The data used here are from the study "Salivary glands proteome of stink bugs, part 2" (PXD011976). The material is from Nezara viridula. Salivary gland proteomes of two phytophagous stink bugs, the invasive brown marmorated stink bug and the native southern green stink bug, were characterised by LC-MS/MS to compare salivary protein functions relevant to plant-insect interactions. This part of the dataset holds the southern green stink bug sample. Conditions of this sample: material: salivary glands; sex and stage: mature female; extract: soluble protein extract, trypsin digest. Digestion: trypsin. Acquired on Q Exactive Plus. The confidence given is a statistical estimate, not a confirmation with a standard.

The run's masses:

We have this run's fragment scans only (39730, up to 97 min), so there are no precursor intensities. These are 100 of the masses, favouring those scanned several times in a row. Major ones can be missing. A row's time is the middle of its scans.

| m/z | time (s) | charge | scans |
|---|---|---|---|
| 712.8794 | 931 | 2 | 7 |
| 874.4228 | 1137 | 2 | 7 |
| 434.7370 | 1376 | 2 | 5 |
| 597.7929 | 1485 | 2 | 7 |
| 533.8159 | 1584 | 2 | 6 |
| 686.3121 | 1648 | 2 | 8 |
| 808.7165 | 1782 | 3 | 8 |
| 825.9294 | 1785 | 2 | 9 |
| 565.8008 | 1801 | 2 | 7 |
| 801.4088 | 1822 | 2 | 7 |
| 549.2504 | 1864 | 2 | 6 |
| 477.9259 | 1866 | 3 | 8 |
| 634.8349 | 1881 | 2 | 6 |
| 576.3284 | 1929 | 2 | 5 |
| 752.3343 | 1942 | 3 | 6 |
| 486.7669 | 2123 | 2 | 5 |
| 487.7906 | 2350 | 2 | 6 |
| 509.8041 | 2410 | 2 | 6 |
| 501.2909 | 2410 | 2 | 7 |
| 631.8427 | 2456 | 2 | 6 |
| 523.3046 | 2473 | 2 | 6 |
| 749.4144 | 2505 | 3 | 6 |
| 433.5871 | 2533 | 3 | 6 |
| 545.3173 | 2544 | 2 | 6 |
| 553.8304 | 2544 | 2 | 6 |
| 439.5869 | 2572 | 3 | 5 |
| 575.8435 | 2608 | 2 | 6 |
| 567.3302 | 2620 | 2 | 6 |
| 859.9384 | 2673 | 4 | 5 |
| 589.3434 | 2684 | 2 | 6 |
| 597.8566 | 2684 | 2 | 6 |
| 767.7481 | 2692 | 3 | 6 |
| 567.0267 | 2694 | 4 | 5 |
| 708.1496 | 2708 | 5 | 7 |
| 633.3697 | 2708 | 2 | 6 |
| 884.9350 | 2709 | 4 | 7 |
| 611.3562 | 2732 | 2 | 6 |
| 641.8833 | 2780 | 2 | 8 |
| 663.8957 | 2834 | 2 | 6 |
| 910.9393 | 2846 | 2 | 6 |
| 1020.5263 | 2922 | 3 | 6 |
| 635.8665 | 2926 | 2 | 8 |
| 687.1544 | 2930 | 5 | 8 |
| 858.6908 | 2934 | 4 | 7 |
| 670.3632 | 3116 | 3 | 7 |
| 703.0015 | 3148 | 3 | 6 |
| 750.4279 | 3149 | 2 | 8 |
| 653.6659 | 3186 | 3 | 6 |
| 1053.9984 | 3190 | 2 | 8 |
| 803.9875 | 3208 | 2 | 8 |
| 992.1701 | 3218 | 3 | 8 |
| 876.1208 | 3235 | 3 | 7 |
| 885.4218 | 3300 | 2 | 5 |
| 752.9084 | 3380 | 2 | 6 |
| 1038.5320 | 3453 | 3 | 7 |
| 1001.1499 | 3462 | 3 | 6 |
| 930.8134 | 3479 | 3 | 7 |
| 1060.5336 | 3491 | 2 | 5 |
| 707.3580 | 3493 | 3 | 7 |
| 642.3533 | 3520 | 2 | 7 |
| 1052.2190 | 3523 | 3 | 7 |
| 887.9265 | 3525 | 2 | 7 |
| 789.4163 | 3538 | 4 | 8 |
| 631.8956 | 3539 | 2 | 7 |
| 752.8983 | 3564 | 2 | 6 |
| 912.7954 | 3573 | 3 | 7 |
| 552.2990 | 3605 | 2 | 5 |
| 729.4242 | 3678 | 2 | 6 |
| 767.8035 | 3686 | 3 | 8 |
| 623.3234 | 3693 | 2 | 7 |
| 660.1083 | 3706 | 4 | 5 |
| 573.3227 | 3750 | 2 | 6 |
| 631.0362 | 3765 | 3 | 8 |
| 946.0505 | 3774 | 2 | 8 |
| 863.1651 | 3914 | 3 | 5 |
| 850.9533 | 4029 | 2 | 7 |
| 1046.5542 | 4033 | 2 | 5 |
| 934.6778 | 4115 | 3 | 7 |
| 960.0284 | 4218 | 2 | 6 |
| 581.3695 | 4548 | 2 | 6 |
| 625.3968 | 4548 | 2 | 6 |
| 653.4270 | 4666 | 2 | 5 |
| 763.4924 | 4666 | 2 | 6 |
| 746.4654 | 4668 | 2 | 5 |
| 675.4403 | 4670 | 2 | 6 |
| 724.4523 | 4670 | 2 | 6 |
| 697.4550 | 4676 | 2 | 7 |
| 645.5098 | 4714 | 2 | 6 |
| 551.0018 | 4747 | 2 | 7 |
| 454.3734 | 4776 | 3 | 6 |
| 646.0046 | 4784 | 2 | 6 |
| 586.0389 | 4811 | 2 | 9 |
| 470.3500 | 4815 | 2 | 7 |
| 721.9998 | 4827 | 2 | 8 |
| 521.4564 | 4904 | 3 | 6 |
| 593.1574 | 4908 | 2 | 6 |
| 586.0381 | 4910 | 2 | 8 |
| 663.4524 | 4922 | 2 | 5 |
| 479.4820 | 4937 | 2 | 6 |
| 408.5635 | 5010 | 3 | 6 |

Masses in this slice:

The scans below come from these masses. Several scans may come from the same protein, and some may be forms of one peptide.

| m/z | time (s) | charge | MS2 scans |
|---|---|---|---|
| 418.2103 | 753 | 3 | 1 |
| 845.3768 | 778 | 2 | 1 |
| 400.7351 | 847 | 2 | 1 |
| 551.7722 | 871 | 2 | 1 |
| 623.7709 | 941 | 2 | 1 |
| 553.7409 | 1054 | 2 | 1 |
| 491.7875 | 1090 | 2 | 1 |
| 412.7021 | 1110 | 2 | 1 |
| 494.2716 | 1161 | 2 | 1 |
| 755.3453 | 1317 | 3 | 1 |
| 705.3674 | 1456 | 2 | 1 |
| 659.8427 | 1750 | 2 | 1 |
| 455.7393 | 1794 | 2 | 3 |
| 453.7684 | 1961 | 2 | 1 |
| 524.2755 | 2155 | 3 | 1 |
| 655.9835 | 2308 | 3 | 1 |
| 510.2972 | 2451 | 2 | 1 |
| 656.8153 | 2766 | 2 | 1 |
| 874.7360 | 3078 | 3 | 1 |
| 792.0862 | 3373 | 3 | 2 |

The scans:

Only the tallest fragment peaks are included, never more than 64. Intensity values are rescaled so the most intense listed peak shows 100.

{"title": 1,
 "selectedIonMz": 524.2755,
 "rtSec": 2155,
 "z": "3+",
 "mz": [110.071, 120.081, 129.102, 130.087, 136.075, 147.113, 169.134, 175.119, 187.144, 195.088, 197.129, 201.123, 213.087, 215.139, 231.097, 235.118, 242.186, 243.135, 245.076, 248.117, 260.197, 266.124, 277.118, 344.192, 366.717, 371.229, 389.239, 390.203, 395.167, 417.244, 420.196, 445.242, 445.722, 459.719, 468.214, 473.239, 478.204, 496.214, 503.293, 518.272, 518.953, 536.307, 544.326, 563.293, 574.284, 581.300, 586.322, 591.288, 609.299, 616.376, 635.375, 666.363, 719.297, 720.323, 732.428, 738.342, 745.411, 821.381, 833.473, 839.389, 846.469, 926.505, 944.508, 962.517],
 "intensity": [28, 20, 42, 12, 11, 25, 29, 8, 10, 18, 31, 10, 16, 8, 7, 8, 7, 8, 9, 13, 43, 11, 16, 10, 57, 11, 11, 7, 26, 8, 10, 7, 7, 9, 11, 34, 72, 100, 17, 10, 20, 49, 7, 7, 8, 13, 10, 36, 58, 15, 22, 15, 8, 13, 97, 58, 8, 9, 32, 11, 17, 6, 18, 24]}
Proposed sequence: HGAETIETPVFELK (prob. 0.99)
Peaks accounted for:
m/z 147.113: y1
m/z 260.197: y2
m/z 389.239: y3
m/z 536.307: y4
m/z 635.375: y5
m/z 732.428: y6
m/z 366.717: y6^2
m/z 833.473: y7
m/z 417.244: y7^2
m/z 962.517: y8
m/z 195.088: b2
m/z 266.124: b3
m/z 395.167: b4
m/z 496.214: b5
m/z 609.299: b6
m/z 738.342: b7
m/z 839.389: b8
m/z 420.196: b8^2
m/z 129.102: y1-18
m/z 130.087: y1-17
m/z 242.186: y2-18
m/z 371.229: y3-18
m/z 944.508: y8-18
m/z 248.117: b3-18
m/z 478.204: b5-18
m/z 591.288: b6-18
m/z 720.323: b7-18
m/z 821.381: b8-18
m/z 459.719: b9-18^2
m/z 581.300: a6
m/z 518.272: prec-18^3
m/z 169.134: int. PV-28
m/z 187.144: int. TI-28
m/z 197.129: int. PV
m/z 213.087: int. ET-18
m/z 215.139: int. TI
m/z 231.097: int. ET
m/z 243.135: int. IE
m/z 277.118: int. FE
m/z 390.203: int. FEL
m/z 445.242: int. TPVF
m/z 473.239: int. PVFE
m/z 586.322: int. PVFEL
m/z 110.071: imm(H)
m/z 120.081: imm(F)

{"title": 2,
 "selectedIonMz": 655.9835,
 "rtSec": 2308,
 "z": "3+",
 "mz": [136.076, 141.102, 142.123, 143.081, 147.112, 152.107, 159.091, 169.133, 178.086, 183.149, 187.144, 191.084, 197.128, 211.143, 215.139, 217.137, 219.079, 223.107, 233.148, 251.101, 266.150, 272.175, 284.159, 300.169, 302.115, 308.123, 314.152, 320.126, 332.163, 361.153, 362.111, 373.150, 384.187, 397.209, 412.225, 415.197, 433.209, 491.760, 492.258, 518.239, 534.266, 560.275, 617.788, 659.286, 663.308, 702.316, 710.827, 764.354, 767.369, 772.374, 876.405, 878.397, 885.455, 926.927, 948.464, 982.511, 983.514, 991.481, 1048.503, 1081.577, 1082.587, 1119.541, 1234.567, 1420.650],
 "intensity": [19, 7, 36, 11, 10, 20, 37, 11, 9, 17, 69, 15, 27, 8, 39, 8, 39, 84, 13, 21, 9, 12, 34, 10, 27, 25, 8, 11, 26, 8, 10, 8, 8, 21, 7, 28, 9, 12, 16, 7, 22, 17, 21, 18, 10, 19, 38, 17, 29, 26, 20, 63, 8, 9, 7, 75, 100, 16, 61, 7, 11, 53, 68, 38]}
Proposed sequence: LTSMLWDAGINTEHSYK (prob. 0.99)
Peaks accounted for:
m/z 147.112: y1
m/z 397.209: y3
m/z 534.266: y4
m/z 663.308: y5
m/z 764.354: y6
m/z 878.397: y7
m/z 991.481: y8
m/z 1048.503: y9
m/z 1119.541: y10
m/z 560.275: y10^2
m/z 1234.567: y11
m/z 617.788: y11^2
m/z 1420.650: y12
m/z 710.827: y12^2
m/z 767.369: y13^2
m/z 876.405: y15^2
m/z 926.927: y16^2
m/z 215.139: b2
m/z 433.209: b4
m/z 702.316: y12-17^2
m/z 197.128: b2-18
m/z 284.159: b3-18
m/z 415.197: b4-18
m/z 187.144: a2
m/z 191.084: int. SM-28
m/z 219.079: int. SM
m/z 272.175: int. LW-28
m/z 300.169: int. LW
m/z 302.115: int. WD
m/z 314.152: int. SML-18
m/z 320.126: int. TSM
m/z 332.163: int. SML
m/z 373.150: int. WDA
m/z 518.239: int. SMLW
m/z 136.076: imm(Y)
m/z 159.091: imm(W)
Further peaks fit a co-eluting peptide: SYGVNSC(cam)LVPILSC(cam)HGAK (3+), giving b2 251.101, b3 308.123, y7 772.374, y8 885.455, y9 982.511, y10 1081.577

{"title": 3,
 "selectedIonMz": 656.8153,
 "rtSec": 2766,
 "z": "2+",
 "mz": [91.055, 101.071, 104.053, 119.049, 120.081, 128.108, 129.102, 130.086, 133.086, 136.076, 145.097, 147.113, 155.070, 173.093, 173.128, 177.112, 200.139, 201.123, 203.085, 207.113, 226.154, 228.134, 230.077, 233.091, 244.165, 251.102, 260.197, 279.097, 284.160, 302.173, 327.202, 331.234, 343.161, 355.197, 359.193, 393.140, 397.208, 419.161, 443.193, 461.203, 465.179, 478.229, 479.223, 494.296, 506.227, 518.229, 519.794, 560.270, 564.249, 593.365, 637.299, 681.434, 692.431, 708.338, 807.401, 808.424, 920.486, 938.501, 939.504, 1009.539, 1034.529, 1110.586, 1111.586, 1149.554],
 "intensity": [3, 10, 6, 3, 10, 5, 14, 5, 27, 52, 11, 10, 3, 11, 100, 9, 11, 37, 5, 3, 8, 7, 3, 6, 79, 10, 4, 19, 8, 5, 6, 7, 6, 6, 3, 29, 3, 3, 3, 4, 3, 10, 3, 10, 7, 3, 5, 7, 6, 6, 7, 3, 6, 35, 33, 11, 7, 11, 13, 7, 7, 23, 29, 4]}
Proposed sequence: YDNLVAMFDPK (prob. 0.99)
Peaks accounted for:
m/z 147.113: y1
m/z 244.165: y2
m/z 359.193: y3
m/z 637.299: y5
m/z 708.338: y6
m/z 807.401: y7
m/z 920.486: y8
m/z 1034.529: y9
m/z 1149.554: y10
m/z 279.097: b2
m/z 393.140: b3
m/z 506.227: b4
m/z 129.102: y1-18
m/z 130.086: y1-17
m/z 226.154: y2-18
m/z 251.102: a2
m/z 478.229: a4
m/z 327.202: int. NLV
m/z 343.161: int. DNL
m/z 465.179: int. AMFD
m/z 104.053: imm(M)
m/z 120.081: imm(F)
m/z 136.076: imm(Y)
Further peaks fit a co-eluting peptide: TVTAMDVVYALK (2+), giving b2 201.123, y2 260.197, b3 302.173, y3 331.234, y4 494.296, y5 593.365, y6 692.431, y8 938.501, y9 1009.539, y10 1110.586

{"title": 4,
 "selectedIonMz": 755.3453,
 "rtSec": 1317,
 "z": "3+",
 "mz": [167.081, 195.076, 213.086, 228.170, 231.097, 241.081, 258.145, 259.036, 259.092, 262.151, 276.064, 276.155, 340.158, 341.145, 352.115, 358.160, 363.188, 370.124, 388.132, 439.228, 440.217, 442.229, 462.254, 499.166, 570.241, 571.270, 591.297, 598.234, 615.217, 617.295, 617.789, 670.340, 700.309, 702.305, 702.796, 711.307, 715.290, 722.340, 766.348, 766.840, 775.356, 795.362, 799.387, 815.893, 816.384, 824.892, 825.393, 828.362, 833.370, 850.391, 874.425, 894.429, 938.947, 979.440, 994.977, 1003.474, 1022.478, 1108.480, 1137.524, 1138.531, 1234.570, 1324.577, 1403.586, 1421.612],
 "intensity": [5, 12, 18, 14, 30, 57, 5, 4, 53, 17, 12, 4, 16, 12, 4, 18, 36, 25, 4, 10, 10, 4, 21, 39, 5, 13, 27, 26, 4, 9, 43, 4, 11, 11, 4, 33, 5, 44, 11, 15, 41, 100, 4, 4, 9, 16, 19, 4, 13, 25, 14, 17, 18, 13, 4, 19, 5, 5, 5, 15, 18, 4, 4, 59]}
Proposed sequence: EEEEVVKPTDEEQMEVSEK (prob. 0.99)
Peaks accounted for:
m/z 276.155: y2
m/z 363.188: y3
m/z 462.254: y4
m/z 591.297: y5
m/z 722.340: y6
m/z 850.391: y7
m/z 979.440: y8
m/z 1108.480: y9
m/z 1421.612: y12
m/z 711.307: y12^2
m/z 775.356: y13^2
m/z 824.892: y14^2
m/z 874.425: y15^2
m/z 938.947: y16^2
m/z 1003.474: y17^2
m/z 259.092: b2
m/z 388.132: b3
m/z 258.145: y2-18
m/z 833.370: y7-17
m/z 1403.586: y12-18
m/z 702.305: y12-18^2
m/z 702.796: y12-17^2
m/z 766.348: y13-18^2
m/z 766.840: y13-17^2
m/z 815.893: y14-18^2
m/z 816.384: y14-17^2
m/z 241.081: b2-18
m/z 370.124: b3-18
m/z 499.166: b4-18
m/z 598.234: b5-18
m/z 825.393: b7-18
m/z 1138.531: b10-18
m/z 828.362: b14-18^2
m/z 231.097: a2
m/z 228.170: int. VK
m/z 358.160: int. EEV
m/z 442.229: int. KPTD

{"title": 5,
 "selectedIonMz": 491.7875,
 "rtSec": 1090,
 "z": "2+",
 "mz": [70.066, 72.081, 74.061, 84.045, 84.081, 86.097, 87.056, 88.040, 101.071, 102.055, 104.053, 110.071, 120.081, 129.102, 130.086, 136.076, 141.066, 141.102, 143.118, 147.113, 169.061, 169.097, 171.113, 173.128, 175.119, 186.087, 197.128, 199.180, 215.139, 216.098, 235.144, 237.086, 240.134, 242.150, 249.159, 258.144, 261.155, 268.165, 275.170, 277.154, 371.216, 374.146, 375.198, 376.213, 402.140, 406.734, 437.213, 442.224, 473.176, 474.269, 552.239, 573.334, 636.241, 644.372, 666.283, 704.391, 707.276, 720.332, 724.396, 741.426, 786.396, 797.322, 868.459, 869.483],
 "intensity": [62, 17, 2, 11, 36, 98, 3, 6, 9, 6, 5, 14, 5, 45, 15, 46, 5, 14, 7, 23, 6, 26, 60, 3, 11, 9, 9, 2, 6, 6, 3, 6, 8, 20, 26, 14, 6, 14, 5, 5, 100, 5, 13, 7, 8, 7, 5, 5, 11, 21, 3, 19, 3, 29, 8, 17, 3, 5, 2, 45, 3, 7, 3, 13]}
Proposed sequence: LGAPAVVNNK (prob. 0.99)
Peaks accounted for:
m/z 147.113: y1
m/z 261.155: y2
m/z 375.198: y3
m/z 474.269: y4
m/z 573.334: y5
m/z 644.372: y6
m/z 741.426: y7
m/z 371.216: y7^2
m/z 406.734: y8^2
m/z 869.483: y9
m/z 171.113: b2
m/z 242.150: b3
m/z 129.102: y1-18
m/z 130.086: y1-17
m/z 724.396: y7-17
m/z 143.118: a2
m/z 141.102: int. AP-28
m/z 169.097: int. AP
m/z 240.134: int. APA
m/z 268.165: int. PAV
m/z 70.066: imm(P)
m/z 72.081: imm(V)
m/z 84.081: imm(K-17)
m/z 86.097: imm(L/I)
m/z 87.056: imm(N)
Further peaks fit a co-eluting peptide: ANMNDFDR (2+), giving y1 175.119, b2 186.087, y3 437.213, y4 552.239, y5 666.283, y6 797.322

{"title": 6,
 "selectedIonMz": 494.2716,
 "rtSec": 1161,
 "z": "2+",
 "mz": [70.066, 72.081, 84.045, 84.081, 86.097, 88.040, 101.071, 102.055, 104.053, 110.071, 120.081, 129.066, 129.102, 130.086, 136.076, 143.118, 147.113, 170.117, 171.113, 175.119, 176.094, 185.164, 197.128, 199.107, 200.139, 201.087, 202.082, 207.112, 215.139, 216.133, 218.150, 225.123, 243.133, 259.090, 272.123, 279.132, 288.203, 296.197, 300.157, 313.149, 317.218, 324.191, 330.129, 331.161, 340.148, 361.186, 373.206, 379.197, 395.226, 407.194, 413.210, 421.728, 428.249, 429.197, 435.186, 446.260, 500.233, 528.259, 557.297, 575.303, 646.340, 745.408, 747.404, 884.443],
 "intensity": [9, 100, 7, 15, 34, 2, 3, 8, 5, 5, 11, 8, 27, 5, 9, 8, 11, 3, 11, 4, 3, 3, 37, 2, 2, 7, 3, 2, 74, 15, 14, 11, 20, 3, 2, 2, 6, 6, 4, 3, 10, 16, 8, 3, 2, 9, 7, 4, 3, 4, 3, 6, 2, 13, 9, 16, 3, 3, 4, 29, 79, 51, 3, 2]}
Proposed sequence: EIVAEEVAK (prob. 0.99)
Peaks accounted for:
m/z 147.113: y1
m/z 218.150: y2
m/z 317.218: y3
m/z 446.260: y4
m/z 575.303: y5
m/z 646.340: y6
m/z 745.408: y7
m/z 373.206: y7^2
m/z 243.133: b2
m/z 129.102: y1-18
m/z 130.086: y1-17
m/z 200.139: y2-18
m/z 428.249: y4-18
m/z 557.297: y5-18
m/z 225.123: b2-18
m/z 324.191: b3-18
m/z 395.226: b4-18
m/z 102.055: a1
m/z 215.139: a2
m/z 143.118: int. VA-28
m/z 171.113: int. VA
m/z 201.087: int. AE
m/z 259.090: int. EE
m/z 300.157: int. VAE
m/z 330.129: int. AEE
m/z 429.197: int. VAEE
m/z 72.081: imm(V)
m/z 84.045: imm(E-18)
m/z 84.081: imm(K-17)
m/z 86.097: imm(L/I)

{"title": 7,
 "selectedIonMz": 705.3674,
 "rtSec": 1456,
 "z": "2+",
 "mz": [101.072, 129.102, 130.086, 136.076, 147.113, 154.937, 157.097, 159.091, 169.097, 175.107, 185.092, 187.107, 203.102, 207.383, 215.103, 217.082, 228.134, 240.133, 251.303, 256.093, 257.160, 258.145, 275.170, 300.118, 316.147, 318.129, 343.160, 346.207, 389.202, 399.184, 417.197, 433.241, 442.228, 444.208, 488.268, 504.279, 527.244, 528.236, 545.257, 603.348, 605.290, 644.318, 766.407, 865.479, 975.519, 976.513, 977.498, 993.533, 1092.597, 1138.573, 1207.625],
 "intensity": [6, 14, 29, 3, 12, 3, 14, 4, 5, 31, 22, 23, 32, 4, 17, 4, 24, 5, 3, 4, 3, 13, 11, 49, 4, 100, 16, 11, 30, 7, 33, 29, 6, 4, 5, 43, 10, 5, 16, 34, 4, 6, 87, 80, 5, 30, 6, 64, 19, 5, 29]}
Proposed sequence: TTDVQVYVASAQK (prob. 0.99)
Peaks accounted for:
m/z 147.113: y1
m/z 275.170: y2
m/z 346.207: y3
m/z 433.241: y4
m/z 504.279: y5
m/z 603.348: y6
m/z 766.407: y7
m/z 865.479: y8
m/z 993.533: y9
m/z 1092.597: y10
m/z 1207.625: y11
m/z 203.102: b2
m/z 318.129: b3
m/z 417.197: b4
m/z 545.257: b5
m/z 644.318: b6
m/z 977.498: b9
m/z 129.102: y1-18
m/z 130.086: y1-17
m/z 257.160: y2-18
m/z 258.145: y2-17
m/z 975.519: y9-18
m/z 976.513: y9-17
m/z 488.268: y9-18^2
m/z 185.092: b2-18
m/z 300.118: b3-18
m/z 399.184: b4-18
m/z 527.244: b5-18
m/z 528.236: b5-17
m/z 175.107: a2
m/z 389.202: a4
m/z 187.107: int. DV-28
m/z 215.103: int. DV
m/z 217.082: int. TD
m/z 228.134: int. VQ
m/z 343.160: int. DVQ
m/z 442.228: int. DVQV
m/z 444.208: int. TDVQ
m/z 101.072: imm(Q)
m/z 136.076: imm(Y)

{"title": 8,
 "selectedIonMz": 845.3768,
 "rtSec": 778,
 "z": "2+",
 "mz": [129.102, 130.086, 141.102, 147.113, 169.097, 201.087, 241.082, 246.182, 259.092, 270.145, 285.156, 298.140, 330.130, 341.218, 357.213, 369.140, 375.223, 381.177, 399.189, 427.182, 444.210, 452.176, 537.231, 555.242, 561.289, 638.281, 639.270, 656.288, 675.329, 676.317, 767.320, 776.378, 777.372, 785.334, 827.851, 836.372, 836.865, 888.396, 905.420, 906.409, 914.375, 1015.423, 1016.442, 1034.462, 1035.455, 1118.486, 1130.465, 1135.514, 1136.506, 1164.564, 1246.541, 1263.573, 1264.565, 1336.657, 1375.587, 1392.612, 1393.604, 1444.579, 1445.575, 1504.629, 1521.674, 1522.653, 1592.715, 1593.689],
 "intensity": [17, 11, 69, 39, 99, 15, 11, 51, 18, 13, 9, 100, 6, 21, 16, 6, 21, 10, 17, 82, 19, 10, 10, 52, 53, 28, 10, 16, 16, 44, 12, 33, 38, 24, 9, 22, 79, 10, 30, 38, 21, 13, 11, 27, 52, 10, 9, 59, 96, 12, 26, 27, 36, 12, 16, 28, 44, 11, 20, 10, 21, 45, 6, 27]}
Proposed sequence: PAEEQTEETNGEEVK (prob. 0.99)
Peaks accounted for:
m/z 147.113: y1
m/z 246.182: y2
m/z 375.223: y3
m/z 561.289: y5
m/z 675.329: y6
m/z 776.378: y7
m/z 905.420: y8
m/z 1034.462: y9
m/z 1135.514: y10
m/z 1263.573: y11
m/z 1392.612: y12
m/z 169.097: b2
m/z 298.140: b3
m/z 427.182: b4
m/z 555.242: b5
m/z 656.288: b6
m/z 785.334: b7
m/z 914.375: b8
m/z 1015.423: b9
m/z 1444.579: b13
m/z 129.102: y1-18
m/z 130.086: y1-17
m/z 357.213: y3-18
m/z 888.396: y8-17
m/z 444.210: y8-18^2
m/z 1118.486: y10-17
m/z 1246.541: y11-17
m/z 1375.587: y12-17
m/z 1504.629: y13-17
m/z 537.231: b5-18
m/z 638.281: b6-18
m/z 639.270: b6-17
m/z 767.320: b7-18
m/z 141.102: a2
m/z 270.145: a3
m/z 399.189: a4
m/z 836.372: prec-18^2
m/z 836.865: prec-17^2
m/z 201.087: int. AE
m/z 241.082: int. EE-18
m/z 259.092: int. EE
m/z 330.130: int. AEE
m/z 1393.604: y12 13C
m/z 1445.575: b13 13C

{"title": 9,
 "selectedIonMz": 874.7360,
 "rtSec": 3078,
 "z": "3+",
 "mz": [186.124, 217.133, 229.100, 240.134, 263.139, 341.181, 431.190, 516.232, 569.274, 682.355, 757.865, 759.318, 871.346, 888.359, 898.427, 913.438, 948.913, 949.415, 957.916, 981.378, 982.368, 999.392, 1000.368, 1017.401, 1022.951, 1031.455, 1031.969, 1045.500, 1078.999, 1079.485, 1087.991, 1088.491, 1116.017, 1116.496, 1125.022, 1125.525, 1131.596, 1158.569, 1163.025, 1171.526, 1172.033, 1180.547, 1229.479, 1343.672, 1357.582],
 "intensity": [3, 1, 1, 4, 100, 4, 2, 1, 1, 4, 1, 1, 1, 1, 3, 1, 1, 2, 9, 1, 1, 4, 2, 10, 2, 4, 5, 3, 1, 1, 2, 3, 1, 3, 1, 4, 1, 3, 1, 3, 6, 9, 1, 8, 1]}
Proposed sequence: EKEENEEEPDKPMLTDFLGQPF (prob. 0.99)
Peaks accounted for:
m/z 263.139: y2
m/z 516.232: b4
m/z 759.318: b6
m/z 888.359: b7
m/z 1017.401: b8
m/z 1229.479: b10
m/z 1357.582: b11
m/z 957.916: b16^2
m/z 1031.455: b17^2
m/z 1087.991: b18^2
m/z 1116.496: b19^2
m/z 1180.547: b20^2
m/z 431.190: y4-17
m/z 240.134: b2-18
m/z 999.392: b8-18
m/z 1000.368: b8-17
m/z 948.913: b16-18^2
m/z 949.415: b16-17^2
m/z 1022.951: b17-17^2
m/z 1078.999: b18-18^2
m/z 1079.485: b18-17^2
m/z 1171.526: b20-18^2
m/z 1172.033: b20-17^2
m/z 229.100: int. PM
m/z 341.181: int. PDK
m/z 569.274: int. PDKPM
m/z 682.355: int. PDKPML
m/z 1088.491: b18^2 13C

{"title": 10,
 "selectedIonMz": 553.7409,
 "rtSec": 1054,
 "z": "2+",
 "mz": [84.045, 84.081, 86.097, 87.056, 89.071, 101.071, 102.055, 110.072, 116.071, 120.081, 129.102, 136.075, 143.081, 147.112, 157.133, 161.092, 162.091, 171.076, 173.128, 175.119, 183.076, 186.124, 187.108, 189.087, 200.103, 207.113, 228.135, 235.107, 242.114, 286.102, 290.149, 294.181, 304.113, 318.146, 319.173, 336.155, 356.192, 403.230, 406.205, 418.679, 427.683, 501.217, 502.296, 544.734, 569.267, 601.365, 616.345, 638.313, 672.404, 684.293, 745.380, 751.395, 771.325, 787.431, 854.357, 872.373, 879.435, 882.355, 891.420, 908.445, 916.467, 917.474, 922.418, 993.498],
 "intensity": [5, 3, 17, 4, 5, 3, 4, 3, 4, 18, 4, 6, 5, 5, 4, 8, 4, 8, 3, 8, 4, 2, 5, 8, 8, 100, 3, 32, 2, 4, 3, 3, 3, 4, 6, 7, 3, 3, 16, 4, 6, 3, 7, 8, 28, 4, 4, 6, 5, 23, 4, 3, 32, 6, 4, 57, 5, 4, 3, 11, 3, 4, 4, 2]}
Proposed sequence: SFTSDYSSGR (prob. 0.99)
Peaks accounted for:
m/z 175.119: y1
m/z 319.173: y3
m/z 406.205: y4
m/z 569.267: y5
m/z 684.293: y6
m/z 771.325: y7
m/z 872.373: y8
m/z 235.107: b2
m/z 336.155: b3
m/z 854.357: y8-18
m/z 427.683: y8-18^2
m/z 501.217: y9-18^2
m/z 318.146: b3-18
m/z 207.113: a2
m/z 544.734: prec-18^2
m/z 286.102: int. TSD-18
m/z 304.113: int. TSD
m/z 120.081: imm(F)
m/z 136.075: imm(Y)
Further peaks fit a co-eluting peptide: STEDAVVVER (2+), giving b2 189.087, y3 403.230, y4 502.296, y5 601.365, y6 672.404, y7 787.431, y8 916.467

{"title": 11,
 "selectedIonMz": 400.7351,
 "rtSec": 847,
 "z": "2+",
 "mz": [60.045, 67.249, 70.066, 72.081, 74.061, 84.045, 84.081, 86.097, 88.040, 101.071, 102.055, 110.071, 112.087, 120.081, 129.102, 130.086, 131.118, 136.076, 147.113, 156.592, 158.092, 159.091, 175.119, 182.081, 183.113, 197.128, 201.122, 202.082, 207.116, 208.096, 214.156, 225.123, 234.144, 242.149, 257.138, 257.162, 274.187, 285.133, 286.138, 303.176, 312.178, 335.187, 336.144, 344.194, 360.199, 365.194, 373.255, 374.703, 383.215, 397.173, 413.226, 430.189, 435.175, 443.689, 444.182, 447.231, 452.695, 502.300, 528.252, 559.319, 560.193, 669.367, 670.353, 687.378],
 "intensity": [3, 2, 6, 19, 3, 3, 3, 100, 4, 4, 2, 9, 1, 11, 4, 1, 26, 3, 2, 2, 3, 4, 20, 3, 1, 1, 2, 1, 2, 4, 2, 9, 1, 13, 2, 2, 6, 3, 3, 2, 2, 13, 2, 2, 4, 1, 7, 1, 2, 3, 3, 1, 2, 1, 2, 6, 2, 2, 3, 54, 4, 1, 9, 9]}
Proposed sequence: LQGEVVR (prob. 0.99)
Peaks accounted for:
m/z 175.119: y1
m/z 274.187: y2
m/z 373.255: y3
m/z 502.300: y4
m/z 559.319: y5
m/z 687.378: y6
m/z 344.194: y6^2
m/z 242.149: b2
m/z 158.092: y1-17
m/z 257.162: y2-17
m/z 669.367: y6-18
m/z 670.353: y6-17
m/z 335.187: y6-18^2
m/z 225.123: b2-17
m/z 214.156: a2
m/z 286.138: int. GEV
m/z 72.081: imm(V)
m/z 84.045: imm(E-18)
m/z 86.097: imm(L/I)
m/z 101.071: imm(Q)
m/z 102.055: imm(E)
m/z 112.087: imm(R-17)

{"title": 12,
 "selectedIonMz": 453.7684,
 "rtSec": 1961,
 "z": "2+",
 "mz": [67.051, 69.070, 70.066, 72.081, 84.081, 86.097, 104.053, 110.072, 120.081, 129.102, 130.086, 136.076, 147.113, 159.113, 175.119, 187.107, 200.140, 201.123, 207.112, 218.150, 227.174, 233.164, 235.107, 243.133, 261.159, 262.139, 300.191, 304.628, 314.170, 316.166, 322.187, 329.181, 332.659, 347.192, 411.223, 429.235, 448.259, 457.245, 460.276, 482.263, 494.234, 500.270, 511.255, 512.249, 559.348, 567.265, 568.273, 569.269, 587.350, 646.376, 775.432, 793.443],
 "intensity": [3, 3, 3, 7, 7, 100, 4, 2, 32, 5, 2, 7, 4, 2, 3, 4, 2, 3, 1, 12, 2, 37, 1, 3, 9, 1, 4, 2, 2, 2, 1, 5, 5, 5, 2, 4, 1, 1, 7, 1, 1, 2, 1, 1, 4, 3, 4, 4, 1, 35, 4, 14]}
Proposed sequence: IFSVLEAK (prob. 0.99)
Peaks accounted for:
m/z 147.113: y1
m/z 218.150: y2
m/z 347.192: y3
m/z 460.276: y4
m/z 559.348: y5
m/z 646.376: y6
m/z 793.443: y7
m/z 261.159: b2
m/z 129.102: y1-18
m/z 130.086: y1-17
m/z 200.140: y2-18
m/z 201.123: y2-17
m/z 329.181: y3-18
m/z 775.432: y7-18
m/z 233.164: a2
m/z 159.113: int. SV-28
m/z 187.107: int. SV
m/z 207.112: int. FS-28
m/z 235.107: int. FS
m/z 243.133: int. LE
m/z 300.191: int. SVL
m/z 314.170: int. LEA
m/z 429.235: int. SVLE
m/z 72.081: imm(V)
m/z 84.081: imm(K-17)
m/z 86.097: imm(L/I)
m/z 120.081: imm(F)

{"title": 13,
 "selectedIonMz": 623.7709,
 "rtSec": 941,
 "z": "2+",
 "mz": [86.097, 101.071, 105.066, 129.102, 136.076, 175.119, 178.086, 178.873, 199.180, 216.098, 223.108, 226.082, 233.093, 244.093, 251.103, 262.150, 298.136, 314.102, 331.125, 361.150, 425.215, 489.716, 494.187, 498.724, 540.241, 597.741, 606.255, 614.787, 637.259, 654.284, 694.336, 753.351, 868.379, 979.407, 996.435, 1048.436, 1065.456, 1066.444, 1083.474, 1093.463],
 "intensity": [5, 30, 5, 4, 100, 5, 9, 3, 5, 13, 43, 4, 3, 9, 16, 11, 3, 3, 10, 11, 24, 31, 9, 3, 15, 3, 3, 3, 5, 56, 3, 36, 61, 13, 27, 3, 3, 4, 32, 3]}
Proposed sequence: YSQDVNDYSR (prob. 0.99)
Peaks accounted for:
m/z 175.119: y1
m/z 262.150: y2
m/z 425.215: y3
m/z 540.241: y4
m/z 654.284: y5
m/z 753.351: y6
m/z 868.379: y7
m/z 996.435: y8
m/z 498.724: y8^2
m/z 1083.474: y9
m/z 251.103: b2
m/z 494.187: b4
m/z 637.259: y5-17
m/z 979.407: y8-17
m/z 489.716: y8-18^2
m/z 1065.456: y9-18
m/z 1066.444: y9-17
m/z 233.093: b2-18
m/z 361.150: b3-18
m/z 223.108: a2
m/z 216.098: int. SQ
m/z 244.093: int. QD
m/z 331.125: int. SQD
m/z 101.071: imm(Q)
m/z 136.076: imm(Y)

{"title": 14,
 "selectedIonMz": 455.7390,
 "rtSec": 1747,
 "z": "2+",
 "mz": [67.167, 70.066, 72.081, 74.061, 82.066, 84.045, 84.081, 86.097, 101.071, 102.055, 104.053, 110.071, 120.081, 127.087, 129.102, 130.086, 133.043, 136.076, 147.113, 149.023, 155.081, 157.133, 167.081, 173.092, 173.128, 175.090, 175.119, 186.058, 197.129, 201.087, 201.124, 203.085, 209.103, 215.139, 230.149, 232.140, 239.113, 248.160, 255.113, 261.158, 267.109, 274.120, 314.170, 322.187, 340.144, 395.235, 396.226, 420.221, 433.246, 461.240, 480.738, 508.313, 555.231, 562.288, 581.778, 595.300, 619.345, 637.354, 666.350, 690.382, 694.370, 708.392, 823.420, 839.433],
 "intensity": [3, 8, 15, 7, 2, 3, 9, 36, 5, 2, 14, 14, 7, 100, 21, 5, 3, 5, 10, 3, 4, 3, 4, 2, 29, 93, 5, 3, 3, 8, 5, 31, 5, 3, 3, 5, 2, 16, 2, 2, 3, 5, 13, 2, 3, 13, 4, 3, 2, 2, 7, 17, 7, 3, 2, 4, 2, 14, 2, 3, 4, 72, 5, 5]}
Proposed sequence: AMAELFTK (prob. 0.99)
Peaks accounted for:
m/z 147.113: y1
m/z 248.160: y2
m/z 508.313: y4
m/z 637.354: y5
m/z 708.392: y6
m/z 839.433: y7
m/z 420.221: y7^2
m/z 203.085: b2
m/z 274.120: b3
m/z 129.102: y1-18
m/z 130.086: y1-17
m/z 230.149: y2-18
m/z 619.345: y5-18
m/z 690.382: y6-18
m/z 175.090: a2
m/z 173.092: int. AE-28
m/z 201.087: int. AE
m/z 261.158: int. LF
m/z 314.170: int. AEL
m/z 461.240: int. AELF
m/z 74.061: imm(T)
m/z 84.045: imm(E-18)
m/z 84.081: imm(K-17)
m/z 86.097: imm(L/I)
m/z 102.055: imm(E)
m/z 104.053: imm(M)
m/z 120.081: imm(F)

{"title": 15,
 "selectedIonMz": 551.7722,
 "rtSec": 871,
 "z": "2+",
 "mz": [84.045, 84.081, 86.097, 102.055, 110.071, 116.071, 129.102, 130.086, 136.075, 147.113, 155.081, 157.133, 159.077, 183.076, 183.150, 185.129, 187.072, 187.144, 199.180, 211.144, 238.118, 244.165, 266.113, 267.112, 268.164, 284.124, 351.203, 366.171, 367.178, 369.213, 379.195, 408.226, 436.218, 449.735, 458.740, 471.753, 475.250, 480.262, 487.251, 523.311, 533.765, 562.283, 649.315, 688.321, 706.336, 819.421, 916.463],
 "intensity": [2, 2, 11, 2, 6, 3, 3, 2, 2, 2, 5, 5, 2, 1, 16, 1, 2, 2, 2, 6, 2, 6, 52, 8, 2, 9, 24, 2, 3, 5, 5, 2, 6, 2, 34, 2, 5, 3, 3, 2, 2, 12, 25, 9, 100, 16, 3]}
Proposed sequence: EGPLGSSSSGPK (prob. 0.99)
Peaks accounted for:
m/z 147.113: y1
m/z 244.165: y2
m/z 475.250: y5
m/z 562.283: y6
m/z 649.315: y7
m/z 706.336: y8
m/z 819.421: y9
m/z 458.740: y10^2
m/z 487.251: y11^2
m/z 187.072: b2
m/z 284.124: b3
m/z 129.102: y1-18
m/z 130.086: y1-17
m/z 688.321: y8-18
m/z 449.735: y10-18^2
m/z 266.113: b3-18
m/z 379.195: b4-18
m/z 436.218: b5-18
m/z 102.055: a1
m/z 159.077: a2
m/z 155.081: int. GP
m/z 183.150: int. PL-28
m/z 211.144: int. PL
m/z 268.164: int. GPL
m/z 84.045: imm(E-18)
m/z 84.081: imm(K-17)
m/z 86.097: imm(L/I)

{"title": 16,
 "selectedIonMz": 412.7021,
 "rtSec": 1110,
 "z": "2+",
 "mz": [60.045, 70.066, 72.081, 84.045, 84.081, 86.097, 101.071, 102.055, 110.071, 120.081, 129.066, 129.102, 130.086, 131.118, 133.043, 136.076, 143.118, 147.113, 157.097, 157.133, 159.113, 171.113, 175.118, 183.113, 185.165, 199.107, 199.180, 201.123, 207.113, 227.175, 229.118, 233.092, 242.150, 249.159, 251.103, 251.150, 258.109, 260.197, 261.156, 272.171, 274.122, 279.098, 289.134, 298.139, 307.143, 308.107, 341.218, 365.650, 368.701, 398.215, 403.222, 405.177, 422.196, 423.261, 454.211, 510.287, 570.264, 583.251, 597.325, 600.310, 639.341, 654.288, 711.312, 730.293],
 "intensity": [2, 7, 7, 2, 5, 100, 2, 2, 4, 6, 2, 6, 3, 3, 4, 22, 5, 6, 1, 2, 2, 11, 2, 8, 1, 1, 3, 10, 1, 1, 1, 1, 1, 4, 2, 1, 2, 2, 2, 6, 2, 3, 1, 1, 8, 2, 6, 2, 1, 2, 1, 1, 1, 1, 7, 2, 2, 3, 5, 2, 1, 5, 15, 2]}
Proposed sequence: LGAEFC(cam)K (prob. 0.99)
Peaks accounted for:
m/z 147.113: y1
m/z 307.143: y2
m/z 454.211: y3
m/z 583.251: y4
m/z 654.288: y5
m/z 711.312: y6
m/z 171.113: b2
m/z 242.150: b3
m/z 129.102: y1-18
m/z 130.086: y1-17
m/z 289.134: y2-18
m/z 143.118: a2
m/z 101.071: int. GA-28
m/z 129.066: int. GA
m/z 258.109: int. GAE
m/z 308.107: int. FC(cam)
m/z 405.177: int. GAEF
m/z 84.045: imm(E-18)
m/z 84.081: imm(K-17)
m/z 86.097: imm(L/I)
m/z 102.055: imm(E)
m/z 120.081: imm(F)
m/z 133.043: imm(C(cam))

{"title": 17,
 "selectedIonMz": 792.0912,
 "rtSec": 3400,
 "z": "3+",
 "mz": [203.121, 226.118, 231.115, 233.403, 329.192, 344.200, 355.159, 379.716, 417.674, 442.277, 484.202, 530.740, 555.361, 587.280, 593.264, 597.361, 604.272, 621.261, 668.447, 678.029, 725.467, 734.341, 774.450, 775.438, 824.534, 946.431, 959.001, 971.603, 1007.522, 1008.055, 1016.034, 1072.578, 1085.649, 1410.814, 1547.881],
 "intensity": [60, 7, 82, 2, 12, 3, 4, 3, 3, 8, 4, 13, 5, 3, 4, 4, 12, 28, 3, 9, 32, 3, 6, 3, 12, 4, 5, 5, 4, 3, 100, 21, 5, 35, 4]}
Proposed sequence: VMIPQEEHPDINFVGLLIGPR (prob. 0.99)
Peaks accounted for:
m/z 329.192: y3
m/z 442.277: y4
m/z 555.361: y5
m/z 668.447: y6
m/z 725.467: y7
m/z 824.534: y8
m/z 971.603: y9
m/z 1085.649: y10
m/z 1410.814: y13
m/z 1547.881: y14
m/z 1016.034: y18^2
m/z 1072.578: y19^2
m/z 231.115: b2
m/z 344.200: b3
m/z 959.001: y17-17^2
m/z 1007.522: y18-17^2
m/z 203.121: a2
m/z 226.118: int. PQ
m/z 355.159: int. PQE
m/z 484.202: int. PQEE
m/z 587.280: int. PDINF
m/z 621.261: int. PQEEH

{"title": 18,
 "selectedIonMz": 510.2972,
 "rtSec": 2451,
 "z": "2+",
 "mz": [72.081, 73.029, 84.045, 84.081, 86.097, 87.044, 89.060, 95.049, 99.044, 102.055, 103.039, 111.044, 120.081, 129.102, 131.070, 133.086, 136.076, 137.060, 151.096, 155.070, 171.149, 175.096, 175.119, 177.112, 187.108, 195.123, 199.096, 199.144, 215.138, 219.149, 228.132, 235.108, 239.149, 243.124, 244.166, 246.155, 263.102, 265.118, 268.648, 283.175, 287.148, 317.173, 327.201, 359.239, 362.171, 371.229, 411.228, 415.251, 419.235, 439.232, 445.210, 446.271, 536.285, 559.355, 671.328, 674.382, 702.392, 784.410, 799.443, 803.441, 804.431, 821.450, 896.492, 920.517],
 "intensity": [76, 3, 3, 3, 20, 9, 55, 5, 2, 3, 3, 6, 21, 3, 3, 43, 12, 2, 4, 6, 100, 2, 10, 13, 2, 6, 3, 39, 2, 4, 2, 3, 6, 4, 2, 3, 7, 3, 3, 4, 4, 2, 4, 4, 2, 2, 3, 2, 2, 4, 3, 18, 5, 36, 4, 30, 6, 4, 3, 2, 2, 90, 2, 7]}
Proposed sequence: VVFDLSLAR (prob. 0.99)
Peaks accounted for:
m/z 175.119: y1
m/z 246.155: y2
m/z 359.239: y3
m/z 446.271: y4
m/z 559.355: y5
m/z 674.382: y6
m/z 821.450: y7
m/z 411.228: y7^2
m/z 920.517: y8
m/z 199.144: b2
m/z 803.441: y7-18
m/z 804.431: y7-17
m/z 171.149: a2
m/z 235.108: int. FD-28
m/z 263.102: int. FD
m/z 362.171: int. VFD
m/z 72.081: imm(V)
m/z 86.097: imm(L/I)
m/z 120.081: imm(F)

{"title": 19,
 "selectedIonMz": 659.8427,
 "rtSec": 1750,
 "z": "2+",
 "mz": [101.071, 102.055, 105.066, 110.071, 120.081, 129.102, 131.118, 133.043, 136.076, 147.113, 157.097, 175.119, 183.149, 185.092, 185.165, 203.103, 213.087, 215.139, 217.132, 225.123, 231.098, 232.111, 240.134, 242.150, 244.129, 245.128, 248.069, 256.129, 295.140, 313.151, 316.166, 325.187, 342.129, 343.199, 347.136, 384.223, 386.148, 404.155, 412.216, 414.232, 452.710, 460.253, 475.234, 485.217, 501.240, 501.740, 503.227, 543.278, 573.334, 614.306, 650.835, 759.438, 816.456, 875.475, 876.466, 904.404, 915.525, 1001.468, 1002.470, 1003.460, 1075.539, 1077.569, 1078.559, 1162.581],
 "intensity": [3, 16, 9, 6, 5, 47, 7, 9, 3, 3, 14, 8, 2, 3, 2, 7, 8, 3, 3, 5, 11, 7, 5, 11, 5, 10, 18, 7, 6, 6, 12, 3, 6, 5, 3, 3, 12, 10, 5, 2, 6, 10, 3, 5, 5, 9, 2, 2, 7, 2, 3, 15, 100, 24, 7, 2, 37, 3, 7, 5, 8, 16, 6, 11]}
Proposed sequence: GVSC(cam)VGVSLGVER (prob. 0.99)
Peaks accounted for:
m/z 175.119: y1
m/z 460.253: y4
m/z 573.334: y5
m/z 759.438: y7
m/z 816.456: y8
m/z 915.525: y9
m/z 1162.581: y11
m/z 157.097: b2
m/z 244.129: b3
m/z 404.155: b4
m/z 503.227: b5
m/z 386.148: b4-18
m/z 485.217: b5-18
m/z 129.102: a2
m/z 475.234: a5
m/z 650.835: prec-18^2
m/z 248.069: int. SC(cam)
m/z 343.199: int. VGVS
m/z 347.136: int. VSC(cam)
m/z 102.055: imm(E)
m/z 133.043: imm(C(cam))

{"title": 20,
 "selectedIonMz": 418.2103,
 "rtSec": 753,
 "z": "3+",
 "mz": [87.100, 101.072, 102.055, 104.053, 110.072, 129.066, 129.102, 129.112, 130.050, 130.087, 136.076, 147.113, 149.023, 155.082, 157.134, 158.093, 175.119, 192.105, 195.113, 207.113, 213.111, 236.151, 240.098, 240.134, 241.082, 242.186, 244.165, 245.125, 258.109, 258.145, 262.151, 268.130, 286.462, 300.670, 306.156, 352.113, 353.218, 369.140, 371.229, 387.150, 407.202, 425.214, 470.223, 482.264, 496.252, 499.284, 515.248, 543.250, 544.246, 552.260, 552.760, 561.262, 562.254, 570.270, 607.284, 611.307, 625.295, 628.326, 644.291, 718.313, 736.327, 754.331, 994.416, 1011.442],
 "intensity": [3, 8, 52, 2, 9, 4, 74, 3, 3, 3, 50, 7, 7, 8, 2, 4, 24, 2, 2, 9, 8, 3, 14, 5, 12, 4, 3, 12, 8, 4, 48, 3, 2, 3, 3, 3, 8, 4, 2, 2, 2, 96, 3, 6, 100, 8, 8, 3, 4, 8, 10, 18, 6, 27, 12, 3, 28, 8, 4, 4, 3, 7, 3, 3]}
Proposed sequence: LKEQEEAYSR (prob. 0.99)
Peaks accounted for:
m/z 175.119: y1
m/z 262.151: y2
m/z 425.214: y3
m/z 213.111: y3^2
m/z 496.252: y4
m/z 625.295: y5
m/z 754.331: y6
m/z 1011.442: y8
m/z 570.270: y9^2
m/z 242.186: b2
m/z 371.229: b3
m/z 499.284: b4
m/z 628.326: b5
m/z 158.093: y1-17
m/z 245.125: y2-17
m/z 407.202: y3-18
m/z 607.284: y5-18
m/z 736.327: y6-18
m/z 994.416: y8-17
m/z 561.262: y9-18^2
m/z 353.218: b3-18
m/z 482.264: b4-17
m/z 611.307: b5-17
m/z 306.156: b5-17^2
m/z 240.098: int. EQ-18
m/z 240.134: int. KE-18
m/z 258.109: int. EQ
m/z 258.145: int. KE
m/z 369.140: int. EQE-18
m/z 387.150: int. EQE
m/z 515.248: int. KEQE
m/z 101.072: imm(Q)
m/z 102.055: imm(E)
m/z 136.076: imm(Y)

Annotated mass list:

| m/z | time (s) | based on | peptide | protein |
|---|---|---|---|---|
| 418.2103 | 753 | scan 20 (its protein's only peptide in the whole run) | LKEQEEAYSR | Protein kinase domain-containing protein (A0A9P0E3A4) (rests on one peptide) |
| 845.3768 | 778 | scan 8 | PAEEQTEETNGEEVK | U1-type domain-containing protein (A0A9P0MDG5) |
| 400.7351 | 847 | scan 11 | LQGEVVR | histidine--tRNA ligase (A0A9P0GXA2) |
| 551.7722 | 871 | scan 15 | EGPLGSSSSGPK | histidine--tRNA ligase (A0A9P0GXA2) |
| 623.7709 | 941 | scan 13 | YSQDVNDYSR | U1-type domain-containing protein (A0A9P0MDG5) |
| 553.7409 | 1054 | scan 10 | SFTSDYSSGR | U1-type domain-containing protein (A0A9P0MDG5) |
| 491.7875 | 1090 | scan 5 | LGAPAVVNNK | Branchpoint-bridging protein (A0A9P0HEE5) |
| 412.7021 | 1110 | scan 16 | LGAEFC(cam)K | U1-type domain-containing protein (A0A9P0MDG5) |
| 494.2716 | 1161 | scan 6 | EIVAEEVAK | histidine--tRNA ligase (A0A9P0GXA2) |
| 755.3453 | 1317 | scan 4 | EEEEVVKPTDEEQMEVSEK | U1-type domain-containing protein (A0A9P0MDG5) |
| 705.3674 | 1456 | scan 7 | TTDVQVYVASAQK | histidine--tRNA ligase (A0A9P0GXA2) |
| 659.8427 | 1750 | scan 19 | GVSC(cam)VGVSLGVER | histidine--tRNA ligase (A0A9P0GXA2) |
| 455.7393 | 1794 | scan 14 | AMAELFTK | U1-type domain-containing protein (A0A9P0MDG5) |
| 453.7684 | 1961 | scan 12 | IFSVLEAK | histidine--tRNA ligase (A0A9P0GXA2) |
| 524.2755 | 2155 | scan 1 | HGAETIETPVFELK | histidine--tRNA ligase (A0A9P0GXA2) |
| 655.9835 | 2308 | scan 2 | LTSMLWDAGINTEHSYK | histidine--tRNA ligase (A0A9P0GXA2) |
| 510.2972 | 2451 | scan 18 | VVFDLSLAR | histidine--tRNA ligase (A0A9P0GXA2) |
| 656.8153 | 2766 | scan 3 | YDNLVAMFDPK | histidine--tRNA ligase (A0A9P0GXA2) |
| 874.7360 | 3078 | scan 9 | EKEENEEEPDKPMLTDFLGQPF | U1-type domain-containing protein (A0A9P0MDG5) |
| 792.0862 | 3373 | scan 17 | VMIPQEEHPDINFVGLLIGPR | Branchpoint-bridging protein (A0A9P0HEE5) |

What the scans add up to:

- Scans 1, 2, 3, 6, 7, 11, 12, 15, 18 and 19: 10 peptides of histidine--tRNA ligase (NEZAVI_LOCUS2281, A0A9P0GXA2). These scans cover residues 16-22, 32-40, 90-103, 287-298, 320-328, 356-366, 369-389, 395-407 and 416-432 of its 497 residues.
- Scans 4, 8, 9, 10, 13, 14 and 16: 7 peptides of U1-type domain-containing protein (NEZAVI_LOCUS6119, A0A9P0MDG5). These scans cover residues 83-92, 123-132, 364-385, 415-422, 593-599 and 676-709 of its 797 residues.
- Scans 5 and 17: 2 peptides of Branchpoint-bridging protein (NEZAVI_LOCUS9746, A0A9P0HEE5). These scans cover residues 148-168 and 313-322 of its 655 residues.